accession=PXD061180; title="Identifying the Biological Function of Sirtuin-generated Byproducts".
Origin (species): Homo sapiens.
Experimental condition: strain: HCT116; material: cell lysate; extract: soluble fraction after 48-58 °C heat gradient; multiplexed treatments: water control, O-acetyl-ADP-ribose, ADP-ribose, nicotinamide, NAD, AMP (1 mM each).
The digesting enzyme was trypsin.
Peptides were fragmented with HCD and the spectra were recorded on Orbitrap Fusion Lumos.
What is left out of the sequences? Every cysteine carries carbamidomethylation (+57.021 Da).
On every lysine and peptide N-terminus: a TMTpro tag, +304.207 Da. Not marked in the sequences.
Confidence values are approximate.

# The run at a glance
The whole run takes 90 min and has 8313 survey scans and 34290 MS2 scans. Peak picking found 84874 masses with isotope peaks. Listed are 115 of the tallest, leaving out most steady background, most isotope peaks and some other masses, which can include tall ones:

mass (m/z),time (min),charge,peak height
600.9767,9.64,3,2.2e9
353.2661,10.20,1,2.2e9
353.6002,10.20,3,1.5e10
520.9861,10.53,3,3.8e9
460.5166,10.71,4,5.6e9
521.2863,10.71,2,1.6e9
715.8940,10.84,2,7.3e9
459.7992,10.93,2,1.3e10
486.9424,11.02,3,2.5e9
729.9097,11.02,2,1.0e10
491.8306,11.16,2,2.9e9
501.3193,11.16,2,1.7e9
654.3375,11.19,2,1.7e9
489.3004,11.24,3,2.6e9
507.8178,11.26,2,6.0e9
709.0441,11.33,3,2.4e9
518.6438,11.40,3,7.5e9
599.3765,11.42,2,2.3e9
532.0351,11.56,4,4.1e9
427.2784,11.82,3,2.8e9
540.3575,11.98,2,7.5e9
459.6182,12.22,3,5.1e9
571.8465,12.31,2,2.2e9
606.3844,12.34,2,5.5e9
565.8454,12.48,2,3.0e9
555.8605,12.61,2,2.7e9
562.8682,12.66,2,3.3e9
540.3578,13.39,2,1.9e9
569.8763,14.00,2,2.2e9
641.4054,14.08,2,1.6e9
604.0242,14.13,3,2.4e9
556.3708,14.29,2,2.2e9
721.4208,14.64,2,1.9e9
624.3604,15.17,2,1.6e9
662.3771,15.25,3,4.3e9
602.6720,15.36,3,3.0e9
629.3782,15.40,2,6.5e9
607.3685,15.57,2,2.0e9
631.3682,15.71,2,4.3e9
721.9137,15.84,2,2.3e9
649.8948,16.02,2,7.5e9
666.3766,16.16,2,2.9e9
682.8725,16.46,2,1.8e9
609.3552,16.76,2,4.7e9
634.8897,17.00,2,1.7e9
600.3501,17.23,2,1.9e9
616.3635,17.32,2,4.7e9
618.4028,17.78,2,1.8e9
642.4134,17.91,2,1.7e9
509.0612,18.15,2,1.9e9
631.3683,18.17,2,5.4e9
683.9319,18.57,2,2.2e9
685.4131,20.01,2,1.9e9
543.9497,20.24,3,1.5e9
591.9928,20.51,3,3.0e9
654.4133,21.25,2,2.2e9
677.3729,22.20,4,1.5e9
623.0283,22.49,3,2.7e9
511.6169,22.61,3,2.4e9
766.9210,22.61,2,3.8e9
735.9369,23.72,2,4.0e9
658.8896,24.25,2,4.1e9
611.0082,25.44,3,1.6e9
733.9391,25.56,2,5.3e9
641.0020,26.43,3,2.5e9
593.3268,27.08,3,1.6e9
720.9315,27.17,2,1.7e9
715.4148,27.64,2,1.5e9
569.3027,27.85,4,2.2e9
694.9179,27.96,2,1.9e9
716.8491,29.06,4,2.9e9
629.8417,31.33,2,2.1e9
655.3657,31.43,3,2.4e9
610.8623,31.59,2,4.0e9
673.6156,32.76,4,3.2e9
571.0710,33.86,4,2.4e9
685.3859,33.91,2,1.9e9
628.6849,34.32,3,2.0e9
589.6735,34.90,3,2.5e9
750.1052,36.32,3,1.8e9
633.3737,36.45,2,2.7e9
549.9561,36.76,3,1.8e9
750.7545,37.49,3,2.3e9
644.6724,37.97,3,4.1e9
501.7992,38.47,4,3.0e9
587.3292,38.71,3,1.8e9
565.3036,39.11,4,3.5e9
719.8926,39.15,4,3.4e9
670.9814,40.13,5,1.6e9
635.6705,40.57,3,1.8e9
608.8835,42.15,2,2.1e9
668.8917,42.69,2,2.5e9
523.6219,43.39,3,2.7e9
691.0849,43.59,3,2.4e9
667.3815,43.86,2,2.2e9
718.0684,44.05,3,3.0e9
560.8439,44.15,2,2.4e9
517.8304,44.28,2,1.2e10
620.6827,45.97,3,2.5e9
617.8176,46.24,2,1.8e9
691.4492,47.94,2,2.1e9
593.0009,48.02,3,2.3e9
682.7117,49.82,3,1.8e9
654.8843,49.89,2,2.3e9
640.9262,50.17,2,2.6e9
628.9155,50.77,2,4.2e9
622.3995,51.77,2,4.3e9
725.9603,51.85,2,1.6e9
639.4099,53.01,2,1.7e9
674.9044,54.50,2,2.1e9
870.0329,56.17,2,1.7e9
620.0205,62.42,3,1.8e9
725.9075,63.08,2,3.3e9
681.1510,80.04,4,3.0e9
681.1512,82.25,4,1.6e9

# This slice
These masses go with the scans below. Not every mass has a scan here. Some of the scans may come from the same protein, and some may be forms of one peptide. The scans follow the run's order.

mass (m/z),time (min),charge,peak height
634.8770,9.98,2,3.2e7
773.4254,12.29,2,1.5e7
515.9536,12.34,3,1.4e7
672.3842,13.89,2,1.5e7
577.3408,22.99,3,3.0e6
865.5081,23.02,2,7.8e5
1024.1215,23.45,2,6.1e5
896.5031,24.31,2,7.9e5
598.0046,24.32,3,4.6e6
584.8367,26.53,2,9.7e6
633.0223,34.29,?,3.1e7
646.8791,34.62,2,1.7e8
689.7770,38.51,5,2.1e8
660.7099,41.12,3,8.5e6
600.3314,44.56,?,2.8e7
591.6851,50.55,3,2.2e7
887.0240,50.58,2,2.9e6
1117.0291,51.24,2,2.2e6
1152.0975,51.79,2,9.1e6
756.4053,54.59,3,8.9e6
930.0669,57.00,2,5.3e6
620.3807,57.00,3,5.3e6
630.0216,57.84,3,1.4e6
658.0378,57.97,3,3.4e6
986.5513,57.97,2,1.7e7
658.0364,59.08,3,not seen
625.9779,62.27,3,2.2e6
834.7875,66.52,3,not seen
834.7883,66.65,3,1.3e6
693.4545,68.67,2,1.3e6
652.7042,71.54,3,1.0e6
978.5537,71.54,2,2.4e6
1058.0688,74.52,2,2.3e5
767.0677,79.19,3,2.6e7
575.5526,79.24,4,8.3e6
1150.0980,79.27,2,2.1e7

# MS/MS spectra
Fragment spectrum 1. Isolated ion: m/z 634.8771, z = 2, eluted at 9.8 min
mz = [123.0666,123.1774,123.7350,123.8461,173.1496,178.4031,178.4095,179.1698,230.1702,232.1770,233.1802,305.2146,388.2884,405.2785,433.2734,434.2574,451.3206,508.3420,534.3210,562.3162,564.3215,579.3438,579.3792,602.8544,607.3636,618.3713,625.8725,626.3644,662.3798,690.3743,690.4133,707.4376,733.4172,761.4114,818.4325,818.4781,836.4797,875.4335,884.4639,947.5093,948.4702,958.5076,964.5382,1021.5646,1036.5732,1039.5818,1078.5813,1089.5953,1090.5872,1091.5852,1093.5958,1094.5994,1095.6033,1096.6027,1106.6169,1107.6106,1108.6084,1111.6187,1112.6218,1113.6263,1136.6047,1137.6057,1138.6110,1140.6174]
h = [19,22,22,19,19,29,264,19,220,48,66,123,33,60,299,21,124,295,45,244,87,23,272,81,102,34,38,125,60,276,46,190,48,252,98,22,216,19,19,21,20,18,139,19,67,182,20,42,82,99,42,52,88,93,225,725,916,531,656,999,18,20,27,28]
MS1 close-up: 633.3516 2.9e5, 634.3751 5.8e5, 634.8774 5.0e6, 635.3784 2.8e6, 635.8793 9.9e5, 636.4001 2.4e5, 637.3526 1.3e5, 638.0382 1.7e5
Proposed sequence: no peptide assigned

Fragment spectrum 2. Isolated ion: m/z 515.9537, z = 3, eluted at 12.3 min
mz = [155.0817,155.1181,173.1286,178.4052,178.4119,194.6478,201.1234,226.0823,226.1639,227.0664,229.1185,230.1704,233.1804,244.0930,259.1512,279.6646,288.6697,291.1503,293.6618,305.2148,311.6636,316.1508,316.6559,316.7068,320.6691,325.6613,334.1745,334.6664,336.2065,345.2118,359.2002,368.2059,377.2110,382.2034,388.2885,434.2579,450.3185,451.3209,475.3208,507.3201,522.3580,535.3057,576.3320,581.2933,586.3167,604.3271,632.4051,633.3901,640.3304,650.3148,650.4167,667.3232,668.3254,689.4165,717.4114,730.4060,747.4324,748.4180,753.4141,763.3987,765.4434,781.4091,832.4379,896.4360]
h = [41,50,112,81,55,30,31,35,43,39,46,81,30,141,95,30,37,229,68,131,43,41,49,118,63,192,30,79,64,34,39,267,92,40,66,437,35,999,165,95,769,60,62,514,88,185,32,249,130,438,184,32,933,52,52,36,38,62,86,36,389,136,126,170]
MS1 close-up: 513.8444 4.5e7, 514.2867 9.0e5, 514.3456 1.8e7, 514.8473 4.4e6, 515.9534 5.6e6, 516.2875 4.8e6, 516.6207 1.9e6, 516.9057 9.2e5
Proposed sequence: EM[+15.9949]SIDQAK (confidence 0.99)
From: Solute carrier family 12 member 2 (SLC12A2, P55011)
Peak annotations: [(173.13, "int. SI-CO"), (201.12, "int. SI"), (226.16, "y1++"), (229.12, "int. ID"), (244.09, "int. DQ"), (305.21, "intact tag"), (316.15, "int. SID"), (434.26, "b1"), (451.32, "y1"), (522.36, "y2"), (581.29, "b2"), (604.33, "b3-CH4SO"), (632.41, "y3-H2O"), (633.39, "y3-NH3"), (640.33, "a3"), (650.31, "b3-H2O"), (650.42, "y3"), (668.33, "b3"), (717.41, "b4-CH4SO"), (747.43, "y4-H2O"), (748.42, "y4-NH3"), (753.41, "a4"), (763.40, "b4-H2O"), (765.44, "y4"), (781.41, "b4"), (832.44, "b5-CH4SO"), (896.44, "b5")]

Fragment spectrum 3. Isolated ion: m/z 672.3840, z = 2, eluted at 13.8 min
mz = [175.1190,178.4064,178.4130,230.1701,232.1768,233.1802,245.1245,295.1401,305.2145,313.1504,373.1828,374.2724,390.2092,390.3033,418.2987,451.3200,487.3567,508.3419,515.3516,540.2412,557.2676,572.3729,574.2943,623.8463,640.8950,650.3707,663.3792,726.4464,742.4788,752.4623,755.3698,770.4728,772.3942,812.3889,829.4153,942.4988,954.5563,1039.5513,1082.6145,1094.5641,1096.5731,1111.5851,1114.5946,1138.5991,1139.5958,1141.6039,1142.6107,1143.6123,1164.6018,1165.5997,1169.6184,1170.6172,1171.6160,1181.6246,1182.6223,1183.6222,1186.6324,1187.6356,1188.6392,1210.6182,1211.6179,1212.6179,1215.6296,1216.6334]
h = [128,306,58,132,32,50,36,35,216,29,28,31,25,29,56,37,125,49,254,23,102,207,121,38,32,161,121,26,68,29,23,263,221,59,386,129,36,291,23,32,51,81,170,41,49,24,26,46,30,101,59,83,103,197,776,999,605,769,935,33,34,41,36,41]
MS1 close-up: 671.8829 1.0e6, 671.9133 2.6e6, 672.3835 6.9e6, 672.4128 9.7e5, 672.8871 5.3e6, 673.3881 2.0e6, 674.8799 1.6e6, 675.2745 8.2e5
Proposed sequence: PLGPTPSQSR (confidence 0.99)
From: Solute carrier family 12 member 2 (SLC12A2, P55011)
Peak annotations: [(175.12, "y1"), (245.12, "y2-NH3"), (295.14, "int. PSQ-H2O"), (305.21, "intact tag"), (313.15, "int. PSQ"), (373.18, "y3-NH3"), (374.27, "a1"), (390.21, "y3"), (487.36, "a2"), (515.35, "b2"), (557.27, "y5-NH3"), (572.37, "b3"), (574.29, "y5"), (663.38, "precursor-H2O++"), (742.48, "a5"), (752.46, "b5-H2O"), (755.37, "y7-NH3"), (770.47, "b5"), (772.39, "y7"), (812.39, "y8-NH3"), (829.42, "y8"), (942.50, "y9"), (954.56, "b7"), (1082.61, "b8")]

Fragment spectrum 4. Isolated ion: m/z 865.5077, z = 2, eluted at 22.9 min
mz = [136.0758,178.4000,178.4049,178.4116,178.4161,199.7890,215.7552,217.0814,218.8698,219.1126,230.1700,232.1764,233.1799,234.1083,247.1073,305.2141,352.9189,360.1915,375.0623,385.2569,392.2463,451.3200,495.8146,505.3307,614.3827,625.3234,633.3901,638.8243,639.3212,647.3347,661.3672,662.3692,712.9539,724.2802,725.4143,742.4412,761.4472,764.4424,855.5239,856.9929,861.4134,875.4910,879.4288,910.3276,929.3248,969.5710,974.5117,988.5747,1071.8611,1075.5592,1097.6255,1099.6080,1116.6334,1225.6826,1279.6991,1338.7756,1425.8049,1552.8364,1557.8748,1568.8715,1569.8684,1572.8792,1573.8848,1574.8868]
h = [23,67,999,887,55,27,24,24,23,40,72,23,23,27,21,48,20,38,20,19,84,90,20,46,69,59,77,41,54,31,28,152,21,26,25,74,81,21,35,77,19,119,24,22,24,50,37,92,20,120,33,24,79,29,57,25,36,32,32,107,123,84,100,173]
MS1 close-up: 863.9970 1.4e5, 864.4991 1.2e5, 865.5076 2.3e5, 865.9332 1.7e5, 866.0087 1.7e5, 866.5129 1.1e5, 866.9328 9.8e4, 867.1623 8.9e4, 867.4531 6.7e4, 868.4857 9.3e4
Proposed sequence: SIQQNIQYK (confidence 0.99)
From: Nuclear receptor subfamily 1 group D member 1 (NR1D1, P20393) (or a close relative)
Peak annotations: [(136.08, "Imm-Y"), (305.21, "intact tag"), (392.25, "b1"), (451.32, "y1"), (505.33, "b2"), (614.38, "y2"), (633.39, "b3"), (725.41, "y3-NH3"), (742.44, "y3"), (761.45, "b4"), (855.52, "y4"), (856.99, "precursor-NH3++"), (875.49, "b5"), (969.57, "y5"), (988.57, "b6"), (1097.63, "y6"), (1099.61, "b7-NH3"), (1116.63, "b7"), (1225.68, "y7"), (1279.70, "b8"), (1338.78, "y8")]

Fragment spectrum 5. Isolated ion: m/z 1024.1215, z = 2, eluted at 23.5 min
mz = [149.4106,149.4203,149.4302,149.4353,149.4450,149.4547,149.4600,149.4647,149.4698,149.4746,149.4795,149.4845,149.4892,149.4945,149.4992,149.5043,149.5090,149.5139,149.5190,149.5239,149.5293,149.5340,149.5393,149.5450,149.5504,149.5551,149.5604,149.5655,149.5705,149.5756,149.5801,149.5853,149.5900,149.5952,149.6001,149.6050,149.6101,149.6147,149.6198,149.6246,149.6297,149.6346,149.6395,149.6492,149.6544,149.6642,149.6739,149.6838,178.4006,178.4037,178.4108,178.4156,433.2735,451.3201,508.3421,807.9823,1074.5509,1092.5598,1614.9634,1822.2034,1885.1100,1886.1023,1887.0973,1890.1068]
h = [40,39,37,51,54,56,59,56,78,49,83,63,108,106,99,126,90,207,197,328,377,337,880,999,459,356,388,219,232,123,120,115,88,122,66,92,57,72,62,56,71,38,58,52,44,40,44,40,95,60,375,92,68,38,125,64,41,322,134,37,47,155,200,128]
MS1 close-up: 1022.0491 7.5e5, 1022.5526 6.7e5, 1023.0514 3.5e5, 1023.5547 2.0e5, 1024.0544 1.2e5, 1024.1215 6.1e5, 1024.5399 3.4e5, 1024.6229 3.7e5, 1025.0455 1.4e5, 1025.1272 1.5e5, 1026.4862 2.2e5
Proposed sequence: no confident match

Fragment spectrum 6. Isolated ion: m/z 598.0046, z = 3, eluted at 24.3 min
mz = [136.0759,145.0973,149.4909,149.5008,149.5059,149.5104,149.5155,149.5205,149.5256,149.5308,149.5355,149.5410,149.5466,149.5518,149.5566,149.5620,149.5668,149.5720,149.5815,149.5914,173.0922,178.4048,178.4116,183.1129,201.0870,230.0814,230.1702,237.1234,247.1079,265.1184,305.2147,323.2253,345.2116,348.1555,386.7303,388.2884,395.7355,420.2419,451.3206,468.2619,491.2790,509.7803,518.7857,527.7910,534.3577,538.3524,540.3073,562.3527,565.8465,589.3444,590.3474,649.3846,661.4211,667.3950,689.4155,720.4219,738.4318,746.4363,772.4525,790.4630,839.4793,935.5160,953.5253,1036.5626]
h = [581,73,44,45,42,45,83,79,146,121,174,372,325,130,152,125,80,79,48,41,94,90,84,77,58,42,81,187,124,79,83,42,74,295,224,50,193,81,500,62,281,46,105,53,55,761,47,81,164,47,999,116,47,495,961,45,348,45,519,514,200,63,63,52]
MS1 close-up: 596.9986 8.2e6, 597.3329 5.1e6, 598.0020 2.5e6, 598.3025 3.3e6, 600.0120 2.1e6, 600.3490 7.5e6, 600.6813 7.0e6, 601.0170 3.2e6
Proposed sequence: DAVVTYTAESK (confidence 0.99)
From: Solute carrier family 12 member 2 (SLC12A2, P55011)
Peak annotations: [(136.08, "Imm-Y"), (145.10, "int. TA-CO"), (173.09, "int. TA"), (201.09, "int. AE"), (237.12, "int. TY-CO"), (247.11, "int. TY-H2O"), (265.12, "int. TY"), (305.21, "intact tag"), (420.24, "b1"), (451.32, "y1"), (491.28, "b2"), (538.35, "y2"), (562.35, "a3"), (590.35, "b3"), (649.38, "y3-H2O"), (661.42, "a4"), (667.40, "y3"), (689.42, "b4"), (720.42, "y4-H2O"), (738.43, "y4"), (772.45, "b5-H2O"), (790.46, "b5"), (839.48, "y5"), (935.52, "b6-H2O"), (953.53, "b6"), (1036.56, "b7-H2O")]

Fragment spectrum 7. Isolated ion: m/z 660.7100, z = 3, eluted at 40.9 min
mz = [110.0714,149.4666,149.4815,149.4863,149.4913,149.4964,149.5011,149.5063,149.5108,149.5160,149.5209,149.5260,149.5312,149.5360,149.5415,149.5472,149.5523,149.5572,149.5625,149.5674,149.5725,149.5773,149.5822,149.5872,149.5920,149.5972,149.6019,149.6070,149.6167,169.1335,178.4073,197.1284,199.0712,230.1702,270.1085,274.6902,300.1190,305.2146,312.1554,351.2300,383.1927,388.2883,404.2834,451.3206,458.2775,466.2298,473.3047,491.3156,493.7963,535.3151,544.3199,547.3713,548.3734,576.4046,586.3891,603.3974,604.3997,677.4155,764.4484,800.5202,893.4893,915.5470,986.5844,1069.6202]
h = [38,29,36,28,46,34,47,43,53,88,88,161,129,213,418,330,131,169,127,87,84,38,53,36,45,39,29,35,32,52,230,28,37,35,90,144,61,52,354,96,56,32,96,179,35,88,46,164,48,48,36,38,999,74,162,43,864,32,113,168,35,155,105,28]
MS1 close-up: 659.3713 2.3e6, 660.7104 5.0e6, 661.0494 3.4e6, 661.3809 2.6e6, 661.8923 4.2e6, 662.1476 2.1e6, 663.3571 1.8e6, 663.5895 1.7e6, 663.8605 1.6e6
Proposed sequence: VSIPVDATESEPK (confidence 0.99)
From: Cotranscriptional regulator ARB2A (ARB2A, Q8WUF8)
Peak annotations: [(169.13, "int. PV-CO"), (197.13, "int. PV"), (274.69, "y2++"), (305.21, "intact tag"), (312.16, "int. PVD"), (383.19, "int. PVDA"), (404.28, "b1"), (451.32, "y1"), (473.30, "b2-H2O"), (491.32, "b2"), (548.37, "y2"), (576.40, "a3"), (586.39, "b3-H2O"), (604.40, "b3"), (677.42, "y3"), (764.45, "y4"), (800.52, "b5"), (893.49, "y5"), (915.55, "b6"), (986.58, "b7"), (1069.62, "b8-H2O")]

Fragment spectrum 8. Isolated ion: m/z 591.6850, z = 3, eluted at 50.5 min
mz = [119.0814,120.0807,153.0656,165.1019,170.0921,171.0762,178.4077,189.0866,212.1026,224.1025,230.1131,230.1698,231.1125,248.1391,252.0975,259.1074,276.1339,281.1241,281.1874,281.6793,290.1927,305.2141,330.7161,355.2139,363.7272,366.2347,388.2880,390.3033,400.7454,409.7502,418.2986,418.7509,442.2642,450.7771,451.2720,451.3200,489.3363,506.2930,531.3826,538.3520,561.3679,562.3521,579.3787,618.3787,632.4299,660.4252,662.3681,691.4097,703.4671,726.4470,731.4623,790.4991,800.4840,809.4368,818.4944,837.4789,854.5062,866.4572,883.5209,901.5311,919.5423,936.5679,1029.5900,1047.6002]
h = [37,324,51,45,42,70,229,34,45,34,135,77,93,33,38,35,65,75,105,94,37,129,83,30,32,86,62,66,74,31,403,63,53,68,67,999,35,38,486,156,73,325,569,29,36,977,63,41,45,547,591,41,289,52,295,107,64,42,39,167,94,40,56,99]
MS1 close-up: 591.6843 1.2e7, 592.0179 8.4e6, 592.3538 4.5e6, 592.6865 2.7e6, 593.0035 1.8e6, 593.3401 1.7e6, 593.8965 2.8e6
Proposed sequence: LLEASTQFQK (confidence 0.99)
From: Solute carrier family 12 member 2 (SLC12A2, P55011)
Peak annotations: [(120.08, "Imm-F"), (171.08, "int. ST-H2O"), (189.09, "int. ST"), (212.10, "int. TQ-H2O"), (230.11, "int. TQ"), (248.14, "int. QF-CO"), (276.13, "int. QF"), (281.68, "y2-NH3++"), (290.19, "y2++"), (305.21, "intact tag"), (355.21, "y3-NH3++"), (363.73, "y3++"), (390.30, "a1"), (418.30, "b1"), (451.32, "y1"), (531.38, "b2"), (561.37, "y2-H2O"), (562.35, "y2-NH3"), (579.38, "y2"), (632.43, "a3"), (660.43, "b3"), (703.47, "a4"), (726.45, "y3"), (731.46, "b4"), (790.50, "a5"), (800.48, "b5-H2O"), (818.49, "b5"), (837.48, "y4-NH3"), (854.51, "y4"), (901.53, "b6-H2O"), (919.54, "b6"), (1029.59, "b7-H2O"), (1047.60, "b7")]

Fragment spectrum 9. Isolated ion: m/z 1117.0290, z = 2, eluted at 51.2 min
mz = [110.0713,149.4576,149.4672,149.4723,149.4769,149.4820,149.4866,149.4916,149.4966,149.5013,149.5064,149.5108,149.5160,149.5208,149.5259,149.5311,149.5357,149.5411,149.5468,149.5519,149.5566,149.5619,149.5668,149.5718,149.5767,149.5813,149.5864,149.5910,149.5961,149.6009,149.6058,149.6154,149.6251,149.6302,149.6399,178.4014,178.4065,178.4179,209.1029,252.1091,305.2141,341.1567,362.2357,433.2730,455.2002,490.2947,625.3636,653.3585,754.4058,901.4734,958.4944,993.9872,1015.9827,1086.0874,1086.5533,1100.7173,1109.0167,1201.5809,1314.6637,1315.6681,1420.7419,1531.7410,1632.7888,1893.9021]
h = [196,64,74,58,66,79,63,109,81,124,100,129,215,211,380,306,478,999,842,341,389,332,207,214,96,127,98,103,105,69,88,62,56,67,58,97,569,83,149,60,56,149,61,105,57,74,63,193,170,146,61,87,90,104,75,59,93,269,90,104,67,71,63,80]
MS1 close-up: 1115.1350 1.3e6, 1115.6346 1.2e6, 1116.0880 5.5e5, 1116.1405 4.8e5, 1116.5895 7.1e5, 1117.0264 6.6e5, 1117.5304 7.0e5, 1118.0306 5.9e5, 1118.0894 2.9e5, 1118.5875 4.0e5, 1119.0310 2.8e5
Proposed sequence: GAGYTFGQDISETFNHAN (confidence 0.99)
From: Serine/threonine-protein phosphatase 2A catalytic subunit beta isoform (PPP2CB, P62714) (or a close relative)
Peak annotations: [(110.07, "Imm-H"), (305.21, "intact tag"), (341.16, "y3"), (362.24, "b1"), (433.27, "b2"), (455.20, "y4"), (490.29, "b3"), (625.36, "a4"), (653.36, "b4"), (754.41, "b5"), (901.47, "b6"), (958.49, "b7"), (1086.55, "b8"), (1201.58, "b9"), (1314.66, "b10"), (1315.67, "b10 iso1")]

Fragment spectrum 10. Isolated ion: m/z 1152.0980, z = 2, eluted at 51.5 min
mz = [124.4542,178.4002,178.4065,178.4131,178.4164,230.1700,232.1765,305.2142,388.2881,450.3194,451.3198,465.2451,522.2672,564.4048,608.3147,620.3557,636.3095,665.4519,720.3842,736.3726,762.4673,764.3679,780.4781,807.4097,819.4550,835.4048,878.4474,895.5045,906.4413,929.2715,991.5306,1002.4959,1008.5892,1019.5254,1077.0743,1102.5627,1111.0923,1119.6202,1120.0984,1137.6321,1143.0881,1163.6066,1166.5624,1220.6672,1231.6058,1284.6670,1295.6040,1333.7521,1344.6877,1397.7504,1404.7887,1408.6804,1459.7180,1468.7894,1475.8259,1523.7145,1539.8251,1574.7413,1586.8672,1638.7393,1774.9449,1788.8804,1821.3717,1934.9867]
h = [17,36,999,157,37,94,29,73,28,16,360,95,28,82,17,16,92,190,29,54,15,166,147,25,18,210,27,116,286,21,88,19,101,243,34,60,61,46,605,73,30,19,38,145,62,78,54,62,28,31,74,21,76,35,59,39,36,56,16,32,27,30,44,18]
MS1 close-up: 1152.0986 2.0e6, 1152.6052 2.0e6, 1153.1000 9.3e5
Proposed sequence: CGNQAAIM[+15.9949]ELDDTLK (confidence 0.99)
From: Serine/threonine-protein phosphatase 2A catalytic subunit beta isoform (PPP2CB, P62714) (or a close relative)
Peak annotations: [(305.21, "intact tag"), (451.32, "y1"), (465.25, "b1"), (522.27, "b2"), (564.40, "y2"), (608.31, "a3"), (636.31, "b3"), (665.45, "y3"), (736.37, "a4"), (762.47, "y4-H2O"), (764.37, "b4"), (780.48, "y4"), (807.41, "a5"), (835.40, "b5"), (878.45, "a6"), (895.50, "y5"), (906.44, "b6"), (991.53, "a7"), (1002.50, "b7-NH3"), (1008.59, "y6"), (1019.53, "b7"), (1102.56, "b8-CH4SO"), (1119.62, "y7-H2O"), (1120.10, "precursor-CH4SO++"), (1137.63, "y7"), (1143.09, "precursor-H2O++"), (1166.56, "b8"), (1220.67, "y8-CH4SO"), (1231.61, "b9-CH4SO"), (1284.67, "y8"), (1295.60, "b9"), (1333.75, "y9-CH4SO"), (1344.69, "b10-CH4SO"), (1397.75, "y9"), (1404.79, "y10-CH4SO"), (1408.68, "b10"), (1459.72, "b11-CH4SO"), (1468.79, "y10"), (1475.83, "y11-CH4SO"), (1523.71, "b11"), (1539.83, "y11"), (1574.74, "b12-CH4SO"), (1638.74, "b12"), (1774.94, "y14-CH4SO"), (1788.88, "b14-CH4SO")]

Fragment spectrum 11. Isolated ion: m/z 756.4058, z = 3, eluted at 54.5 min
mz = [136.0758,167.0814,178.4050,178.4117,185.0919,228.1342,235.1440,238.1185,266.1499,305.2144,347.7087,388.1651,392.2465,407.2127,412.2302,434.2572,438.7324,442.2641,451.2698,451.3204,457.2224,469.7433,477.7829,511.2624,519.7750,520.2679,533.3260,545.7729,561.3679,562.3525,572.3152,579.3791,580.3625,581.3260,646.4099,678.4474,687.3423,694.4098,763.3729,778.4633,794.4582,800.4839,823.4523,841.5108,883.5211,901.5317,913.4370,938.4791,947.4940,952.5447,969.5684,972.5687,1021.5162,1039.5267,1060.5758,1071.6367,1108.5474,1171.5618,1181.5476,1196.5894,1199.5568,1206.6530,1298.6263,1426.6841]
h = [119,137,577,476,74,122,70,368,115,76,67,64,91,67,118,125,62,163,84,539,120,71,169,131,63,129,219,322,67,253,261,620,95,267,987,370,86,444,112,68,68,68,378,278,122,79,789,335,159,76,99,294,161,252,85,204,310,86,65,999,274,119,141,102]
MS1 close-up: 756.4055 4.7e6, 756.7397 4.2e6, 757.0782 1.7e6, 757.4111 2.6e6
Proposed sequence: VELPGTAVPSVPEDAAPASR (confidence 0.90)
From: Solute carrier family 12 member 2 (SLC12A2, P55011)
Peak annotations: [(305.21, "intact tag"), (412.23, "y4-H2O"), (457.22, "y9++"), (533.33, "b2"), (572.32, "y6"), (646.41, "b3"), (687.34, "y7"), (800.48, "b5"), (883.52, "b6-H2O"), (901.53, "b6"), (913.44, "y9"), (972.57, "b7"), (1071.64, "b8"), (1196.59, "y12")]
Another precursor seems to contribute: EFLEDTCVQYVQK (3+, m/z 756.40): y1 451.32, y2 579.38, b2 581.33, y3 678.45, b3 694.41, b4 823.45, y4 841.51, b5 938.48, y5 969.57, b6 1039.53, b7 1199.56, b8 1298.63, b9 1426.68

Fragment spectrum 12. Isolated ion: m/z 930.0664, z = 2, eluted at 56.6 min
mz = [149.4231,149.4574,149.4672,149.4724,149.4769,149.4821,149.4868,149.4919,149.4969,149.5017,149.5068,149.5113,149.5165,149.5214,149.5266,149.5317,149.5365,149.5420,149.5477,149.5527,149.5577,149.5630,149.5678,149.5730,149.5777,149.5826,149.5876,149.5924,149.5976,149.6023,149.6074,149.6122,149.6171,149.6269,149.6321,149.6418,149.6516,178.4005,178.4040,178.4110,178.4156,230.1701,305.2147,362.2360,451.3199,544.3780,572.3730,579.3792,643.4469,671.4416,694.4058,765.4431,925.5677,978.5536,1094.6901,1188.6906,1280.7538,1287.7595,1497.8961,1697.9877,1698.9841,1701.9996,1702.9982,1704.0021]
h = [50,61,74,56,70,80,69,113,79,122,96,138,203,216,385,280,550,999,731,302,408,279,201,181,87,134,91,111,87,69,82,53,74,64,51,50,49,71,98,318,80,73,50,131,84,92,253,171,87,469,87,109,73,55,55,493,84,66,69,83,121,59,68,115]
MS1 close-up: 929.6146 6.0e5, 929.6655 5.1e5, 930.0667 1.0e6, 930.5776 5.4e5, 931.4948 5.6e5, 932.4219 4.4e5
Proposed sequence: GPIVPLNVADQK (confidence 0.99)
From: Solute carrier family 12 member 2 (SLC12A2, P55011)
Peak annotations: [(305.21, "intact tag"), (362.24, "b1"), (451.32, "y1"), (544.38, "a3"), (572.37, "b3"), (579.38, "y2"), (643.45, "a4"), (671.44, "b4"), (694.41, "y3"), (765.44, "y4"), (978.55, "y6"), (1094.69, "b8"), (1188.69, "y8"), (1280.75, "b10"), (1287.76, "y9"), (1497.90, "y11")]

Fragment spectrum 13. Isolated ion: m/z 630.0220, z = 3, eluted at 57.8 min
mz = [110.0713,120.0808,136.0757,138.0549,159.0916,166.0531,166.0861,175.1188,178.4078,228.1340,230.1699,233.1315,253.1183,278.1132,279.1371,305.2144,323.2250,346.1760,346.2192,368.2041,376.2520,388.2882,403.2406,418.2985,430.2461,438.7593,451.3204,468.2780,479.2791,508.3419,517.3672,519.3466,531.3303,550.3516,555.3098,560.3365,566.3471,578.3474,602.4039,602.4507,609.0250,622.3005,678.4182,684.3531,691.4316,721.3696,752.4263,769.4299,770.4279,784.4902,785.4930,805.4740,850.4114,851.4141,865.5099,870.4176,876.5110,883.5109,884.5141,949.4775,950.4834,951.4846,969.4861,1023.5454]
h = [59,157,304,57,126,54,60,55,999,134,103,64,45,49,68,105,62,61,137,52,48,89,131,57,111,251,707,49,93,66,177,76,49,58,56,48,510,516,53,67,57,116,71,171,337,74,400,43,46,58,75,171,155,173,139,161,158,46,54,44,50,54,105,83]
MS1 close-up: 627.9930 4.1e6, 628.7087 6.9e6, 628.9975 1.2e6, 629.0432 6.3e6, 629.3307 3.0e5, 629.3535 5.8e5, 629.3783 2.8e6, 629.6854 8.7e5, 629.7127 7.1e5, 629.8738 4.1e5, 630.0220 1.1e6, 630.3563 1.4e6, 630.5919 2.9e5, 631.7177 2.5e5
Proposed sequence: SSVINAM[+15.9949]LWDK (confidence 0.99)
From: Mitofusin-1 (MFN1, Q8IWA4)
Peak annotations: [(159.09, "Imm-W"), (305.21, "intact tag"), (368.20, "y3-NH3++"), (451.32, "y1"), (479.28, "b2"), (550.35, "a3"), (560.34, "b3-H2O"), (566.35, "y2"), (578.35, "b3"), (691.43, "b4"), (752.43, "y3"), (805.47, "b5"), (865.51, "y4"), (876.51, "b6"), (1023.55, "b7")]

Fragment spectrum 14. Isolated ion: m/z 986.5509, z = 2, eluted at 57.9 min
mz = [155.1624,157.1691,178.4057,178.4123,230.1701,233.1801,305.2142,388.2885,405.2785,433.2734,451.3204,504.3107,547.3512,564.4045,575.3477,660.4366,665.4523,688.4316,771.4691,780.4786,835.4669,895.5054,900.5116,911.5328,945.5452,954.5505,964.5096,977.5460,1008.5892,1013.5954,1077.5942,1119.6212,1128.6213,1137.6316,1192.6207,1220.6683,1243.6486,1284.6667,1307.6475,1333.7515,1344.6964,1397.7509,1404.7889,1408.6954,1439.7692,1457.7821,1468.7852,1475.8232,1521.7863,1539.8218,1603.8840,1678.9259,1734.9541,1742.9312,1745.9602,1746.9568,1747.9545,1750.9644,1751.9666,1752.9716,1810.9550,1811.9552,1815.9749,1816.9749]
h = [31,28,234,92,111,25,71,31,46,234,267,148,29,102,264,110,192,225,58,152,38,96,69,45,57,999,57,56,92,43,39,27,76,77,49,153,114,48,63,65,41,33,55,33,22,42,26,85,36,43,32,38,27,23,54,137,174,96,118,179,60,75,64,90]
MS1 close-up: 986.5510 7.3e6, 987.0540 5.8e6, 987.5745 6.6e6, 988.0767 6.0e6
Compared with scan 10, the neutral mass is about 331.09 Da lighter. The peaks in common include scan 10's y4, y5, y6, y7, y8, y9, y10 and y11. Moved by the same mass: scan 10's b4 to 433.27 (b1 here), b5 to 504.31 (b2 here), b6 to 575.35 (b3 here), b7 to 688.43 (b4 here), b8 to 835.47 (b5 here).
Proposed sequence: QAAIM[+15.9949]ELDDTLK (confidence 0.99)
From: Serine/threonine-protein phosphatase 2A catalytic subunit beta isoform (PPP2CB, P62714) (or a close relative)
Peak annotations: [(305.21, "intact tag"), (405.28, "a1"), (433.27, "b1"), (451.32, "y1"), (504.31, "b2"), (547.35, "a3"), (564.40, "y2"), (575.35, "b3"), (660.44, "a4"), (665.45, "y3"), (688.43, "b4"), (771.47, "b5-CH4SO"), (780.48, "y4"), (835.47, "b5"), (895.51, "y5"), (900.51, "b6-CH4SO"), (954.55, "precursor-CH4SO++"), (964.51, "b6"), (977.55, "precursor-H2O++"), (1008.59, "y6"), (1013.60, "b7-CH4SO"), (1077.59, "b7"), (1119.62, "y7-H2O"), (1128.62, "b8-CH4SO"), (1137.63, "y7"), (1192.62, "b8"), (1220.67, "y8-CH4SO"), (1243.65, "b9-CH4SO"), (1284.67, "y8"), (1307.65, "b9"), (1333.75, "y9-CH4SO"), (1344.70, "b10-CH4SO"), (1397.75, "y9"), (1404.79, "y10-CH4SO"), (1408.70, "b10"), (1457.78, "b11-CH4SO"), (1468.79, "y10"), (1475.82, "y11-CH4SO"), (1521.79, "b11"), (1539.82, "y11")]

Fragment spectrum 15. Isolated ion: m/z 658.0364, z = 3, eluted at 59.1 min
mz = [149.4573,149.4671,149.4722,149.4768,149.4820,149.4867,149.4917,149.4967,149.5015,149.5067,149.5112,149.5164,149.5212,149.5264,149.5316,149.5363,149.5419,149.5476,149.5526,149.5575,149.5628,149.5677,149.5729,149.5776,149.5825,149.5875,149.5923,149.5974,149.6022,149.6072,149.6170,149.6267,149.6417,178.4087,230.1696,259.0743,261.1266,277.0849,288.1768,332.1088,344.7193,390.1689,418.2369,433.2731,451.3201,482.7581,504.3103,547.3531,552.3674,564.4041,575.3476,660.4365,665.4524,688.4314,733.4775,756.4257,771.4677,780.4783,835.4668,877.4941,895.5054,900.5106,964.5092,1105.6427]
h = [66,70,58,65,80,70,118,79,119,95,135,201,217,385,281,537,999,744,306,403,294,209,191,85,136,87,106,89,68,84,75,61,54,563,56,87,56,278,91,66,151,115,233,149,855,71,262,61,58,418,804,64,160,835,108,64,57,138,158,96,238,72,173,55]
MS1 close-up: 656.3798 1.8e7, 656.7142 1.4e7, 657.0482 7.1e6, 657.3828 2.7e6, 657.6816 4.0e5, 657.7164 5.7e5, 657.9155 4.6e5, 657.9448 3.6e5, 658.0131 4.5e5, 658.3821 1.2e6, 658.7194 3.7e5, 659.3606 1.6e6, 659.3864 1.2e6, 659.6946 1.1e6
Same neutral mass as scan 14, at another charge. Recurring here: that scan's b4, b5, b6, y1, y2, y3, y4 and y5.
Proposed sequence: QAAIM[+15.9949]ELDDTLK (confidence 0.99)
From: Serine/threonine-protein phosphatase 2A catalytic subunit beta isoform (PPP2CB, P62714) (or a close relative)
Peak annotations: [(332.11, "int. DDT"), (390.17, "int. IM[+15.9949]E"), (433.27, "b1"), (451.32, "y1"), (504.31, "b2"), (547.35, "a3"), (564.40, "y2"), (575.35, "b3"), (660.44, "a4"), (665.45, "y3"), (688.43, "b4"), (771.47, "b5-CH4SO"), (780.48, "y4"), (835.47, "b5"), (877.49, "y5-H2O"), (895.51, "y5"), (900.51, "b6-CH4SO"), (964.51, "b6")]

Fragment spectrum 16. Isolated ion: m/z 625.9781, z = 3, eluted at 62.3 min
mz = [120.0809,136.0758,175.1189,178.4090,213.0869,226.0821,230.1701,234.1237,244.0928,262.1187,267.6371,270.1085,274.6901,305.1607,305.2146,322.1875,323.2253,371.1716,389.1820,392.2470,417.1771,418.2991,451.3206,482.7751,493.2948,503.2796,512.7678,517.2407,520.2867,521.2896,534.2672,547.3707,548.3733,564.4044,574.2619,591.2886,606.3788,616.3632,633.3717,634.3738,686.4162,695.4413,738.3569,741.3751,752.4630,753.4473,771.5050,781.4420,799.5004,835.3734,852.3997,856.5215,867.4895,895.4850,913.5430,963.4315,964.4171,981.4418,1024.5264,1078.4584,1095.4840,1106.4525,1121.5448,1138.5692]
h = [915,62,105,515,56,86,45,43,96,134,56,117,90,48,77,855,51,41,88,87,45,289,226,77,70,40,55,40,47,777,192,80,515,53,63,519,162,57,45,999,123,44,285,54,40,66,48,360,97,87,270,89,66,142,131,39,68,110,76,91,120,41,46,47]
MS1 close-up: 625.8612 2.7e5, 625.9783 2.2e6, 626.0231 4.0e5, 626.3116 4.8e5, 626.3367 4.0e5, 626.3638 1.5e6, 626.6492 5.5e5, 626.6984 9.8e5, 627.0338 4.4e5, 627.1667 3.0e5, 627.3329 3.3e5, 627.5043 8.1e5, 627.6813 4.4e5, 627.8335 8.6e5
Proposed sequence: SEIFNENFGPDFR (confidence 0.99)
From: Solute carrier family 12 member 2 (SLC12A2, P55011)
Peak annotations: [(120.08, "Imm-F"), (175.12, "y1"), (213.09, "int. PD"), (226.08, "int. NE-H2O"), (234.12, "int. FN-CO"), (244.09, "int. NE"), (262.12, "int. FN"), (267.64, "y4++"), (270.11, "int. GPD"), (305.16, "y2-NH3"), (305.21, "intact tag"), (322.19, "y2"), (392.25, "b1"), (417.18, "int. FGPD"), (493.29, "a2"), (503.28, "b2-H2O"), (517.24, "y4-NH3"), (521.29, "b2"), (534.27, "y4"), (574.26, "y5-NH3"), (591.29, "y5"), (606.38, "a3"), (616.36, "b3-H2O"), (634.37, "b3"), (738.36, "y6"), (753.45, "a4"), (781.44, "b4"), (835.37, "y7-NH3"), (852.40, "y7"), (867.49, "a5"), (895.49, "b5"), (963.43, "y8-H2O"), (964.42, "y8-NH3"), (981.44, "y8"), (1024.53, "b6"), (1078.46, "y9-NH3"), (1095.48, "y9"), (1121.54, "b7-NH3"), (1138.57, "b7")]

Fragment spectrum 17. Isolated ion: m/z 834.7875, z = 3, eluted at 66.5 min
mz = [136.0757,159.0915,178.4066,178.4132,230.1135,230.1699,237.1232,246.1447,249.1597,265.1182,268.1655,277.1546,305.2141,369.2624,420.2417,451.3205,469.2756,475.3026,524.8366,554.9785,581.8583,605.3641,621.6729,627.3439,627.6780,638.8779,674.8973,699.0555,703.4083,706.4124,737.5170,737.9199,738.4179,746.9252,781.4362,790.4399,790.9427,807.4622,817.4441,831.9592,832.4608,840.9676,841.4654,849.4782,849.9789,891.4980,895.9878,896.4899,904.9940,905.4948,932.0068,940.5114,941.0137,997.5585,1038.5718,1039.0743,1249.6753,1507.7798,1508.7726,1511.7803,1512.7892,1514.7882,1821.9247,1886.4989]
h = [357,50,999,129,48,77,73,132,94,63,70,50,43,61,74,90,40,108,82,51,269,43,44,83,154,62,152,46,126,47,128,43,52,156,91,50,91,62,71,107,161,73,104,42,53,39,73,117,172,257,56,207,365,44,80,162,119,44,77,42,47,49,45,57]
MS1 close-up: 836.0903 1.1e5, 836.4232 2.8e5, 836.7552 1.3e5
Proposed sequence: KPDVNWGSSTQALTYLN (confidence 0.99)
From: Solute carrier family 12 member 2 (SLC12A2, P55011)
Peak annotations: [(136.08, "Imm-Y"), (159.09, "Imm-W"), (230.11, "int. TQ"), (237.12, "int. TY-CO"), (246.14, "y2"), (249.16, "int. YL-CO"), (265.12, "int. TY"), (277.15, "int. YL"), (305.21, "intact tag"), (369.26, "b1++"), (475.30, "b3++"), (524.84, "b4++"), (581.86, "b5++"), (674.90, "b6++"), (703.41, "b7++"), (737.52, "b1"), (737.92, "b8-H2O++"), (738.42, "b8-NH3++"), (746.93, "b8++"), (781.44, "b9-H2O++"), (790.44, "b9++"), (790.94, "b9++ iso1"), (831.96, "b10-H2O++"), (832.46, "b10-H2O++ iso1"), (840.97, "b10++"), (841.47, "b10++ iso1"), (895.99, "b11-H2O++"), (896.49, "b11-H2O++ iso1"), (904.99, "b11++"), (905.49, "b11++ iso1"), (932.01, "b12-NH3++"), (940.51, "b12++"), (941.01, "b12++ iso1"), (1038.57, "b14-H2O++"), (1039.07, "b14-NH3++")]

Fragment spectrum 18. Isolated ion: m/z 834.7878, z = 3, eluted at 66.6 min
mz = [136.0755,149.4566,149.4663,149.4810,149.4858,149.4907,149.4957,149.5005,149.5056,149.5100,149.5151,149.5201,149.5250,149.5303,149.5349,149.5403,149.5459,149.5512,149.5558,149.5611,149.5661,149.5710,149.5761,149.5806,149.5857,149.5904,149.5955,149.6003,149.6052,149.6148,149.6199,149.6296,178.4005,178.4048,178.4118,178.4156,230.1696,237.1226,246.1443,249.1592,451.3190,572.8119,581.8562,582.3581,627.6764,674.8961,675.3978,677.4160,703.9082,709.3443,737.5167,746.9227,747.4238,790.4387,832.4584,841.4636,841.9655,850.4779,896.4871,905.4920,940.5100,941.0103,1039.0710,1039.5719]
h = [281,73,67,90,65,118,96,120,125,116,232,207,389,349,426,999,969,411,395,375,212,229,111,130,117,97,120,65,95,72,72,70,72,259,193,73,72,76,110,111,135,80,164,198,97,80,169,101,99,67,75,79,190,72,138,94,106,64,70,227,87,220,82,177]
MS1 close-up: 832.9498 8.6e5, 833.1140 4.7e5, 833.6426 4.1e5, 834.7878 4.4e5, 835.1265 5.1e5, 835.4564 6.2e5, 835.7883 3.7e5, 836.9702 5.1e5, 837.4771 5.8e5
Same precursor as scan 17 and at about the same time. The peaks in common include scan 17's b1, b5++, b6++, b8++, b9++, b12++ and y2.
Proposed sequence: KPDVNWGSSTQALTYLN (confidence 0.80)
From: Solute carrier family 12 member 2 (SLC12A2, P55011), if the peptide is right
Peak annotations: [(136.08, "Imm-Y"), (246.14, "y2"), (581.86, "b5++"), (582.36, "b5++ iso1"), (674.90, "b6++"), (737.52, "b1"), (746.92, "b8++"), (790.44, "b9++"), (940.51, "b12++"), (1039.07, "b14-NH3++"), (1039.57, "b14-NH3++ iso1")]

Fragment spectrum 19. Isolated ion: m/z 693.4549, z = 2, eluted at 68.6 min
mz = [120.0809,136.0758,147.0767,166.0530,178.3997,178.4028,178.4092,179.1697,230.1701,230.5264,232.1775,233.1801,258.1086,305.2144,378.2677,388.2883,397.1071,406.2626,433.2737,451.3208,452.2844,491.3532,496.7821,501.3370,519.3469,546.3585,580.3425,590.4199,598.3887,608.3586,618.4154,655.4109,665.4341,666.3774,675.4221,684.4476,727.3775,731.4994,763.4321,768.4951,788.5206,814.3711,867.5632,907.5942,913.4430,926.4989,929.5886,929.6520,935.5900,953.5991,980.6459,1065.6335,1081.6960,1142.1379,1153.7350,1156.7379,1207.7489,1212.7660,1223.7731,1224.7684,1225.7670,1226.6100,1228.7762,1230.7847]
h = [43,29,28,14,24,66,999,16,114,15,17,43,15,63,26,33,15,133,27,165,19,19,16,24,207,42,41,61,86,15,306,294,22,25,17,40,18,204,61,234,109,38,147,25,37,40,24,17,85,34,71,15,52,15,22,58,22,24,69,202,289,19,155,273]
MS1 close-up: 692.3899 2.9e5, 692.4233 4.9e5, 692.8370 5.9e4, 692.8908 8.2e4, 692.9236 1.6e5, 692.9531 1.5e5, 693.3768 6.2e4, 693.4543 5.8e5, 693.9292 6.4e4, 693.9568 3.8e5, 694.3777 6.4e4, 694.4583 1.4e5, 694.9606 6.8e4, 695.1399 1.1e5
Proposed sequence: TLVLGFK (confidence 0.99)
From: Solute carrier family 12 member 2 (SLC12A2, P55011)
Peak annotations: [(120.08, "Imm-F"), (305.21, "intact tag"), (378.27, "a1"), (406.26, "b1"), (451.32, "y1"), (491.35, "a2"), (501.34, "b2-H2O"), (519.35, "b2"), (590.42, "a3"), (598.39, "y2"), (618.42, "b3"), (655.41, "y3"), (684.45, "precursor-H2O++"), (731.50, "b4"), (768.50, "y4"), (788.52, "b5"), (867.56, "y5"), (907.59, "a6"), (935.59, "b6"), (980.65, "y6")]

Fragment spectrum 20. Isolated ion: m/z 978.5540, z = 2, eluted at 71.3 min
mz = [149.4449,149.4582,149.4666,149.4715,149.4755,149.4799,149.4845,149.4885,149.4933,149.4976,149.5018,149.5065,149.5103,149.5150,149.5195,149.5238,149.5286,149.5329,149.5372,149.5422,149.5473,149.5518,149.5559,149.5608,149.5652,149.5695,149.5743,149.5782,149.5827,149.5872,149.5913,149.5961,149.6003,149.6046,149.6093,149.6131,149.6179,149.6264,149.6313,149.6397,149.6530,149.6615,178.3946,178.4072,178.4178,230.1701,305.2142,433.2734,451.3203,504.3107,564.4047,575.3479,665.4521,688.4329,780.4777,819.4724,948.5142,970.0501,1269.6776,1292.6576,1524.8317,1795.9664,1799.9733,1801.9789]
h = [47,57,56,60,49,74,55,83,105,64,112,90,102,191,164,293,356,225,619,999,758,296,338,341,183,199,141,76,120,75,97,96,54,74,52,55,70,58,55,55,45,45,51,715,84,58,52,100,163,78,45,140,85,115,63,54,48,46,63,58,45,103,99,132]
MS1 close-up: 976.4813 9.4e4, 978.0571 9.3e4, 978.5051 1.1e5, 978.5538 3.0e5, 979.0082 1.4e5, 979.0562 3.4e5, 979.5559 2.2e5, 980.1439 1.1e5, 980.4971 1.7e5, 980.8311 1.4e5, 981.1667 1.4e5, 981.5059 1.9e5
Against scan 14, this peptide measures about 15.99 Da lighter. The peaks in common include scan 14's b1, b2, b3, b4, y1, y2, y3 and y4. Moved by the same mass: scan 14's b5 to 819.47, b6 to 948.51.
Proposed sequence: QAAIMELDDTLK (confidence 0.90)
From: Serine/threonine-protein phosphatase 2A catalytic subunit beta isoform (PPP2CB, P62714) (or a close relative)
Peak annotations: [(305.21, "intact tag"), (433.27, "b1"), (451.32, "y1"), (504.31, "b2"), (564.40, "y2"), (575.35, "b3"), (665.45, "y3"), (688.43, "b4"), (780.48, "y4"), (819.47, "b5"), (948.51, "b6")]

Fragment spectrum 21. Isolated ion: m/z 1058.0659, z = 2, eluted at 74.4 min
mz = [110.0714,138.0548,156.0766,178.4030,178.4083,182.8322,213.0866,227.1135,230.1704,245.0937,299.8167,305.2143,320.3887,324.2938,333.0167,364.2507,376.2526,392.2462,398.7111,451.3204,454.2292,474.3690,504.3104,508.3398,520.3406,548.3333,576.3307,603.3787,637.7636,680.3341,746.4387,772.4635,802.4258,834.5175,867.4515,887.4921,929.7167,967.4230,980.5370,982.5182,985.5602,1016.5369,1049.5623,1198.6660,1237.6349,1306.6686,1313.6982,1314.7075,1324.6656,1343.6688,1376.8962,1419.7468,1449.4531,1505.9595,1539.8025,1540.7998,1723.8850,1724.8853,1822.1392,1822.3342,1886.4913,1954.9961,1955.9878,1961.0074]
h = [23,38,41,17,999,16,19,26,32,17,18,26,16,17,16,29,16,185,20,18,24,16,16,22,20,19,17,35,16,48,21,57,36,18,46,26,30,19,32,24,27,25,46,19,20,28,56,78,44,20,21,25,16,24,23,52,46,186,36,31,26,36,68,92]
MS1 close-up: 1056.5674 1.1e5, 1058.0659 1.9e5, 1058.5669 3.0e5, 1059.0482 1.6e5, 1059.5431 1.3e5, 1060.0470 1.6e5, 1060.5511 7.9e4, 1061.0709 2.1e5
Proposed sequence: SPSPEPTVEDVISQVAR (confidence 0.85)
From: Nuclear receptor subfamily 1 group D member 1 (NR1D1, P20393)
Peak annotations: [(305.21, "intact tag"), (364.25, "a1"), (392.25, "b1"), (548.33, "a3"), (576.33, "b3"), (772.46, "y7"), (802.43, "b5"), (887.49, "y8"), (982.52, "b7-H2O"), (1016.54, "y9"), (1313.70, "y12"), (1314.71, "y12 iso1"), (1343.67, "b10"), (1539.80, "y14"), (1723.89, "y16")]

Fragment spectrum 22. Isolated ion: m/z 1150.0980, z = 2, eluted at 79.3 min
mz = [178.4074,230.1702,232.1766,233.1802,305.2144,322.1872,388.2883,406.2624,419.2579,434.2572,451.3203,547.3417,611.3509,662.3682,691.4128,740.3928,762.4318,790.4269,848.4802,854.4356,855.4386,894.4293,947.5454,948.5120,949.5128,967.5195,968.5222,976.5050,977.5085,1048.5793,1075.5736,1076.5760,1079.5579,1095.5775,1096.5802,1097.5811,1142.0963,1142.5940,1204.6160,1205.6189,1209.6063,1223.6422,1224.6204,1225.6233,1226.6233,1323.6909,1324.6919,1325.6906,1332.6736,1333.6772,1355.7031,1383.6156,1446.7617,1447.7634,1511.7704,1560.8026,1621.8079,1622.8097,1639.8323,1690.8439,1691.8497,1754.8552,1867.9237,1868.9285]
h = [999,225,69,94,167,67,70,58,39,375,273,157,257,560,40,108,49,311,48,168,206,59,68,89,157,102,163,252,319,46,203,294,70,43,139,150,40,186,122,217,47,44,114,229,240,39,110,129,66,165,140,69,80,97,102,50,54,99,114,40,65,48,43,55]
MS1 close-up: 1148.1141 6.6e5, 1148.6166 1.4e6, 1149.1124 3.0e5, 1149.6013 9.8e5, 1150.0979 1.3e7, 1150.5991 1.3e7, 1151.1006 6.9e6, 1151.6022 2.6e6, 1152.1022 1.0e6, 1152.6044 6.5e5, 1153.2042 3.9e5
Proposed sequence: ELDQWVEQLNECK (confidence 0.99)
From: Serine/threonine-protein phosphatase 2A catalytic subunit beta isoform (PPP2CB, P62714)
Peak annotations: [(305.21, "intact tag"), (406.26, "a1"), (434.26, "b1"), (451.32, "y1"), (547.34, "b2"), (611.35, "y2"), (662.37, "b3"), (740.39, "y3"), (762.43, "a4"), (790.43, "b4"), (854.44, "y4"), (948.51, "a5"), (949.51, "y5-H2O"), (967.52, "y5"), (976.51, "b5"), (1075.57, "b6"), (1095.58, "y6"), (1204.62, "b7"), (1224.62, "y7"), (1323.69, "y8"), (1332.67, "b8")]

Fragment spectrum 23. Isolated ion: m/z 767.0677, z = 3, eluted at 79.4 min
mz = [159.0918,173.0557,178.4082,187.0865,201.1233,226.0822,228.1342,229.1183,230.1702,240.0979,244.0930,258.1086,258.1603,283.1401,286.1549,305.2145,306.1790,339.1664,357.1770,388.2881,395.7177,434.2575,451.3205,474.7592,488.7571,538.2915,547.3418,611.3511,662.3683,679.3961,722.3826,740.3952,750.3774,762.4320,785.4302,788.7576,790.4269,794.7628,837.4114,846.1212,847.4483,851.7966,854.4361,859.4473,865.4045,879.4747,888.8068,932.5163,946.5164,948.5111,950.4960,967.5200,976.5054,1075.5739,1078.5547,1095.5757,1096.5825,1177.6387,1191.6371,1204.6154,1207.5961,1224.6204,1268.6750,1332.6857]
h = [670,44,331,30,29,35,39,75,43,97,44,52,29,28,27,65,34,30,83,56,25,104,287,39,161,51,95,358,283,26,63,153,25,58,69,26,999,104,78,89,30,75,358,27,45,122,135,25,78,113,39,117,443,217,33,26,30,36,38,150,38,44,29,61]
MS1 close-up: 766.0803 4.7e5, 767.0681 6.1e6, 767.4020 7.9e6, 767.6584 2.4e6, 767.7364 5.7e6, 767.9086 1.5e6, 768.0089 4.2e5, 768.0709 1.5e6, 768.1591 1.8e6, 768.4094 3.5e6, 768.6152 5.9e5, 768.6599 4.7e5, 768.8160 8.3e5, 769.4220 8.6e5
Same neutral mass as scan 22, in a different charge state and at about the same time. Recurring here: that scan's b8, y1, y2, y3, y4, y5, y6 and y7.
Proposed sequence: ELDQWVEQLNECK (confidence 0.99)
From: Serine/threonine-protein phosphatase 2A catalytic subunit beta isoform (PPP2CB, P62714)
Peak annotations: [(159.09, "Imm-W"), (201.12, "int. LD-CO"), (228.13, "int. LN"), (229.12, "int. LD"), (240.10, "int. EQ-H2O"), (244.09, "int. DQ"), (258.11, "int. EQ"), (258.16, "int. WV-CO"), (286.15, "int. WV"), (305.21, "intact tag"), (306.18, "y2++"), (357.18, "int. LDQ"), (434.26, "b1"), (451.32, "y1"), (547.34, "b2"), (611.35, "y2"), (662.37, "b3"), (722.38, "y3-H2O"), (740.40, "y3"), (762.43, "a4"), (790.43, "b4"), (837.41, "y4-NH3"), (854.44, "y4"), (948.51, "a5"), (950.50, "y5-NH3"), (967.52, "y5"), (976.51, "b5"), (1075.57, "b6"), (1078.55, "y6-NH3"), (1095.58, "y6"), (1096.58, "y6 iso1"), (1204.62, "b7"), (1207.60, "y7-NH3"), (1224.62, "y7"), (1332.69, "b8")]

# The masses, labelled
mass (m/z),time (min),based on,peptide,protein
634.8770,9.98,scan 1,no label,-
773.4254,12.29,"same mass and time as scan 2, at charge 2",EM[+15.9949]SIDQAK,SLC12A2
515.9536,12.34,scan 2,EM[+15.9949]SIDQAK,SLC12A2
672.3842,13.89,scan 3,PLGPTPSQSR,SLC12A2
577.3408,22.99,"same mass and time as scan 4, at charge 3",SIQQNIQYK,NR1D1 (or a close relative)
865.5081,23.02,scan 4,SIQQNIQYK,NR1D1 (or a close relative)
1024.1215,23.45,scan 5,no label,-
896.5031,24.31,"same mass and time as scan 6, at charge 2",DAVVTYTAESK,SLC12A2
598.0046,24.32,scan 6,DAVVTYTAESK,SLC12A2
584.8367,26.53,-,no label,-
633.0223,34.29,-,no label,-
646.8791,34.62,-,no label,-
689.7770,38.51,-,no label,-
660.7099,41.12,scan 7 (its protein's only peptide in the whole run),VSIPVDATESEPK,ARB2A (rests on one peptide)
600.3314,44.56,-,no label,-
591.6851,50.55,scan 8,LLEASTQFQK,SLC12A2
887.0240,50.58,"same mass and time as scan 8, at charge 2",LLEASTQFQK,SLC12A2
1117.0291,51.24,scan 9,GAGYTFGQDISETFNHAN,PPP2CB (or a close relative)
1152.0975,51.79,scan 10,CGNQAAIM[+15.9949]ELDDTLK,PPP2CB (or a close relative)
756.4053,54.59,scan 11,VELPGTAVPSVPEDAAPASR,SLC12A2
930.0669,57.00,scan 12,GPIVPLNVADQK,SLC12A2
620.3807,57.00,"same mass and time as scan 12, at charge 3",GPIVPLNVADQK,SLC12A2
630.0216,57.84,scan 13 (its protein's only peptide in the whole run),SSVINAM[+15.9949]LWDK,MFN1 (rests on one peptide)
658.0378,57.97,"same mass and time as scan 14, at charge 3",QAAIM[+15.9949]ELDDTLK,PPP2CB (or a close relative)
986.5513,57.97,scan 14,QAAIM[+15.9949]ELDDTLK,PPP2CB (or a close relative)
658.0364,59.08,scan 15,QAAIM[+15.9949]ELDDTLK,PPP2CB (or a close relative)
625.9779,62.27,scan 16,SEIFNENFGPDFR,SLC12A2
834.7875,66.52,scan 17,KPDVNWGSSTQALTYLN,SLC12A2
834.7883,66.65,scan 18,KPDVNWGSSTQALTYLN (uncertain),"SLC12A2, if the peptide is right"
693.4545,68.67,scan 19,TLVLGFK,SLC12A2
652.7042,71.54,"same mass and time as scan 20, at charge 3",QAAIMELDDTLK,PPP2CB (or a close relative)
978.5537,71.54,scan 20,QAAIMELDDTLK,PPP2CB (or a close relative)
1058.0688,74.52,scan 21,SPSPEPTVEDVISQVAR,NR1D1
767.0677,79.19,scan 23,ELDQWVEQLNECK,PPP2CB
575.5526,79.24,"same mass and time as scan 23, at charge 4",ELDQWVEQLNECK,PPP2CB
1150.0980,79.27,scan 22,ELDQWVEQLNECK,PPP2CB

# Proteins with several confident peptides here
- Scans 2, 3, 6, 8, 11, 12, 16, 17 and 19: 9 peptides of Solute carrier family 12 member 2 (SLC12A2, P55011). These scans cover residues 32-51, 71-80, 270-280, 470-482, 753-769, 834-841, 883-889 and 996-1017 of its 1212 residues. Scan 18 may belong here too.
- Scans 4 and 21: 2 peptides of Nuclear receptor subfamily 1 group D member 1 (NR1D1, P20393). These scans cover residues 159-167 and 278-294 of its 614 residues. 1 of the peptides could also come from a close relative.
- Scans 9, 10, 14, 15, 20, 22 and 23: 4 peptides of Serine/threonine-protein phosphatase 2A catalytic subunit beta isoform (PPP2CB, P62714). These scans cover residues 9-21, 215-232 and 269-283 of its 309 residues. 3 of the peptides could also come from a close relative.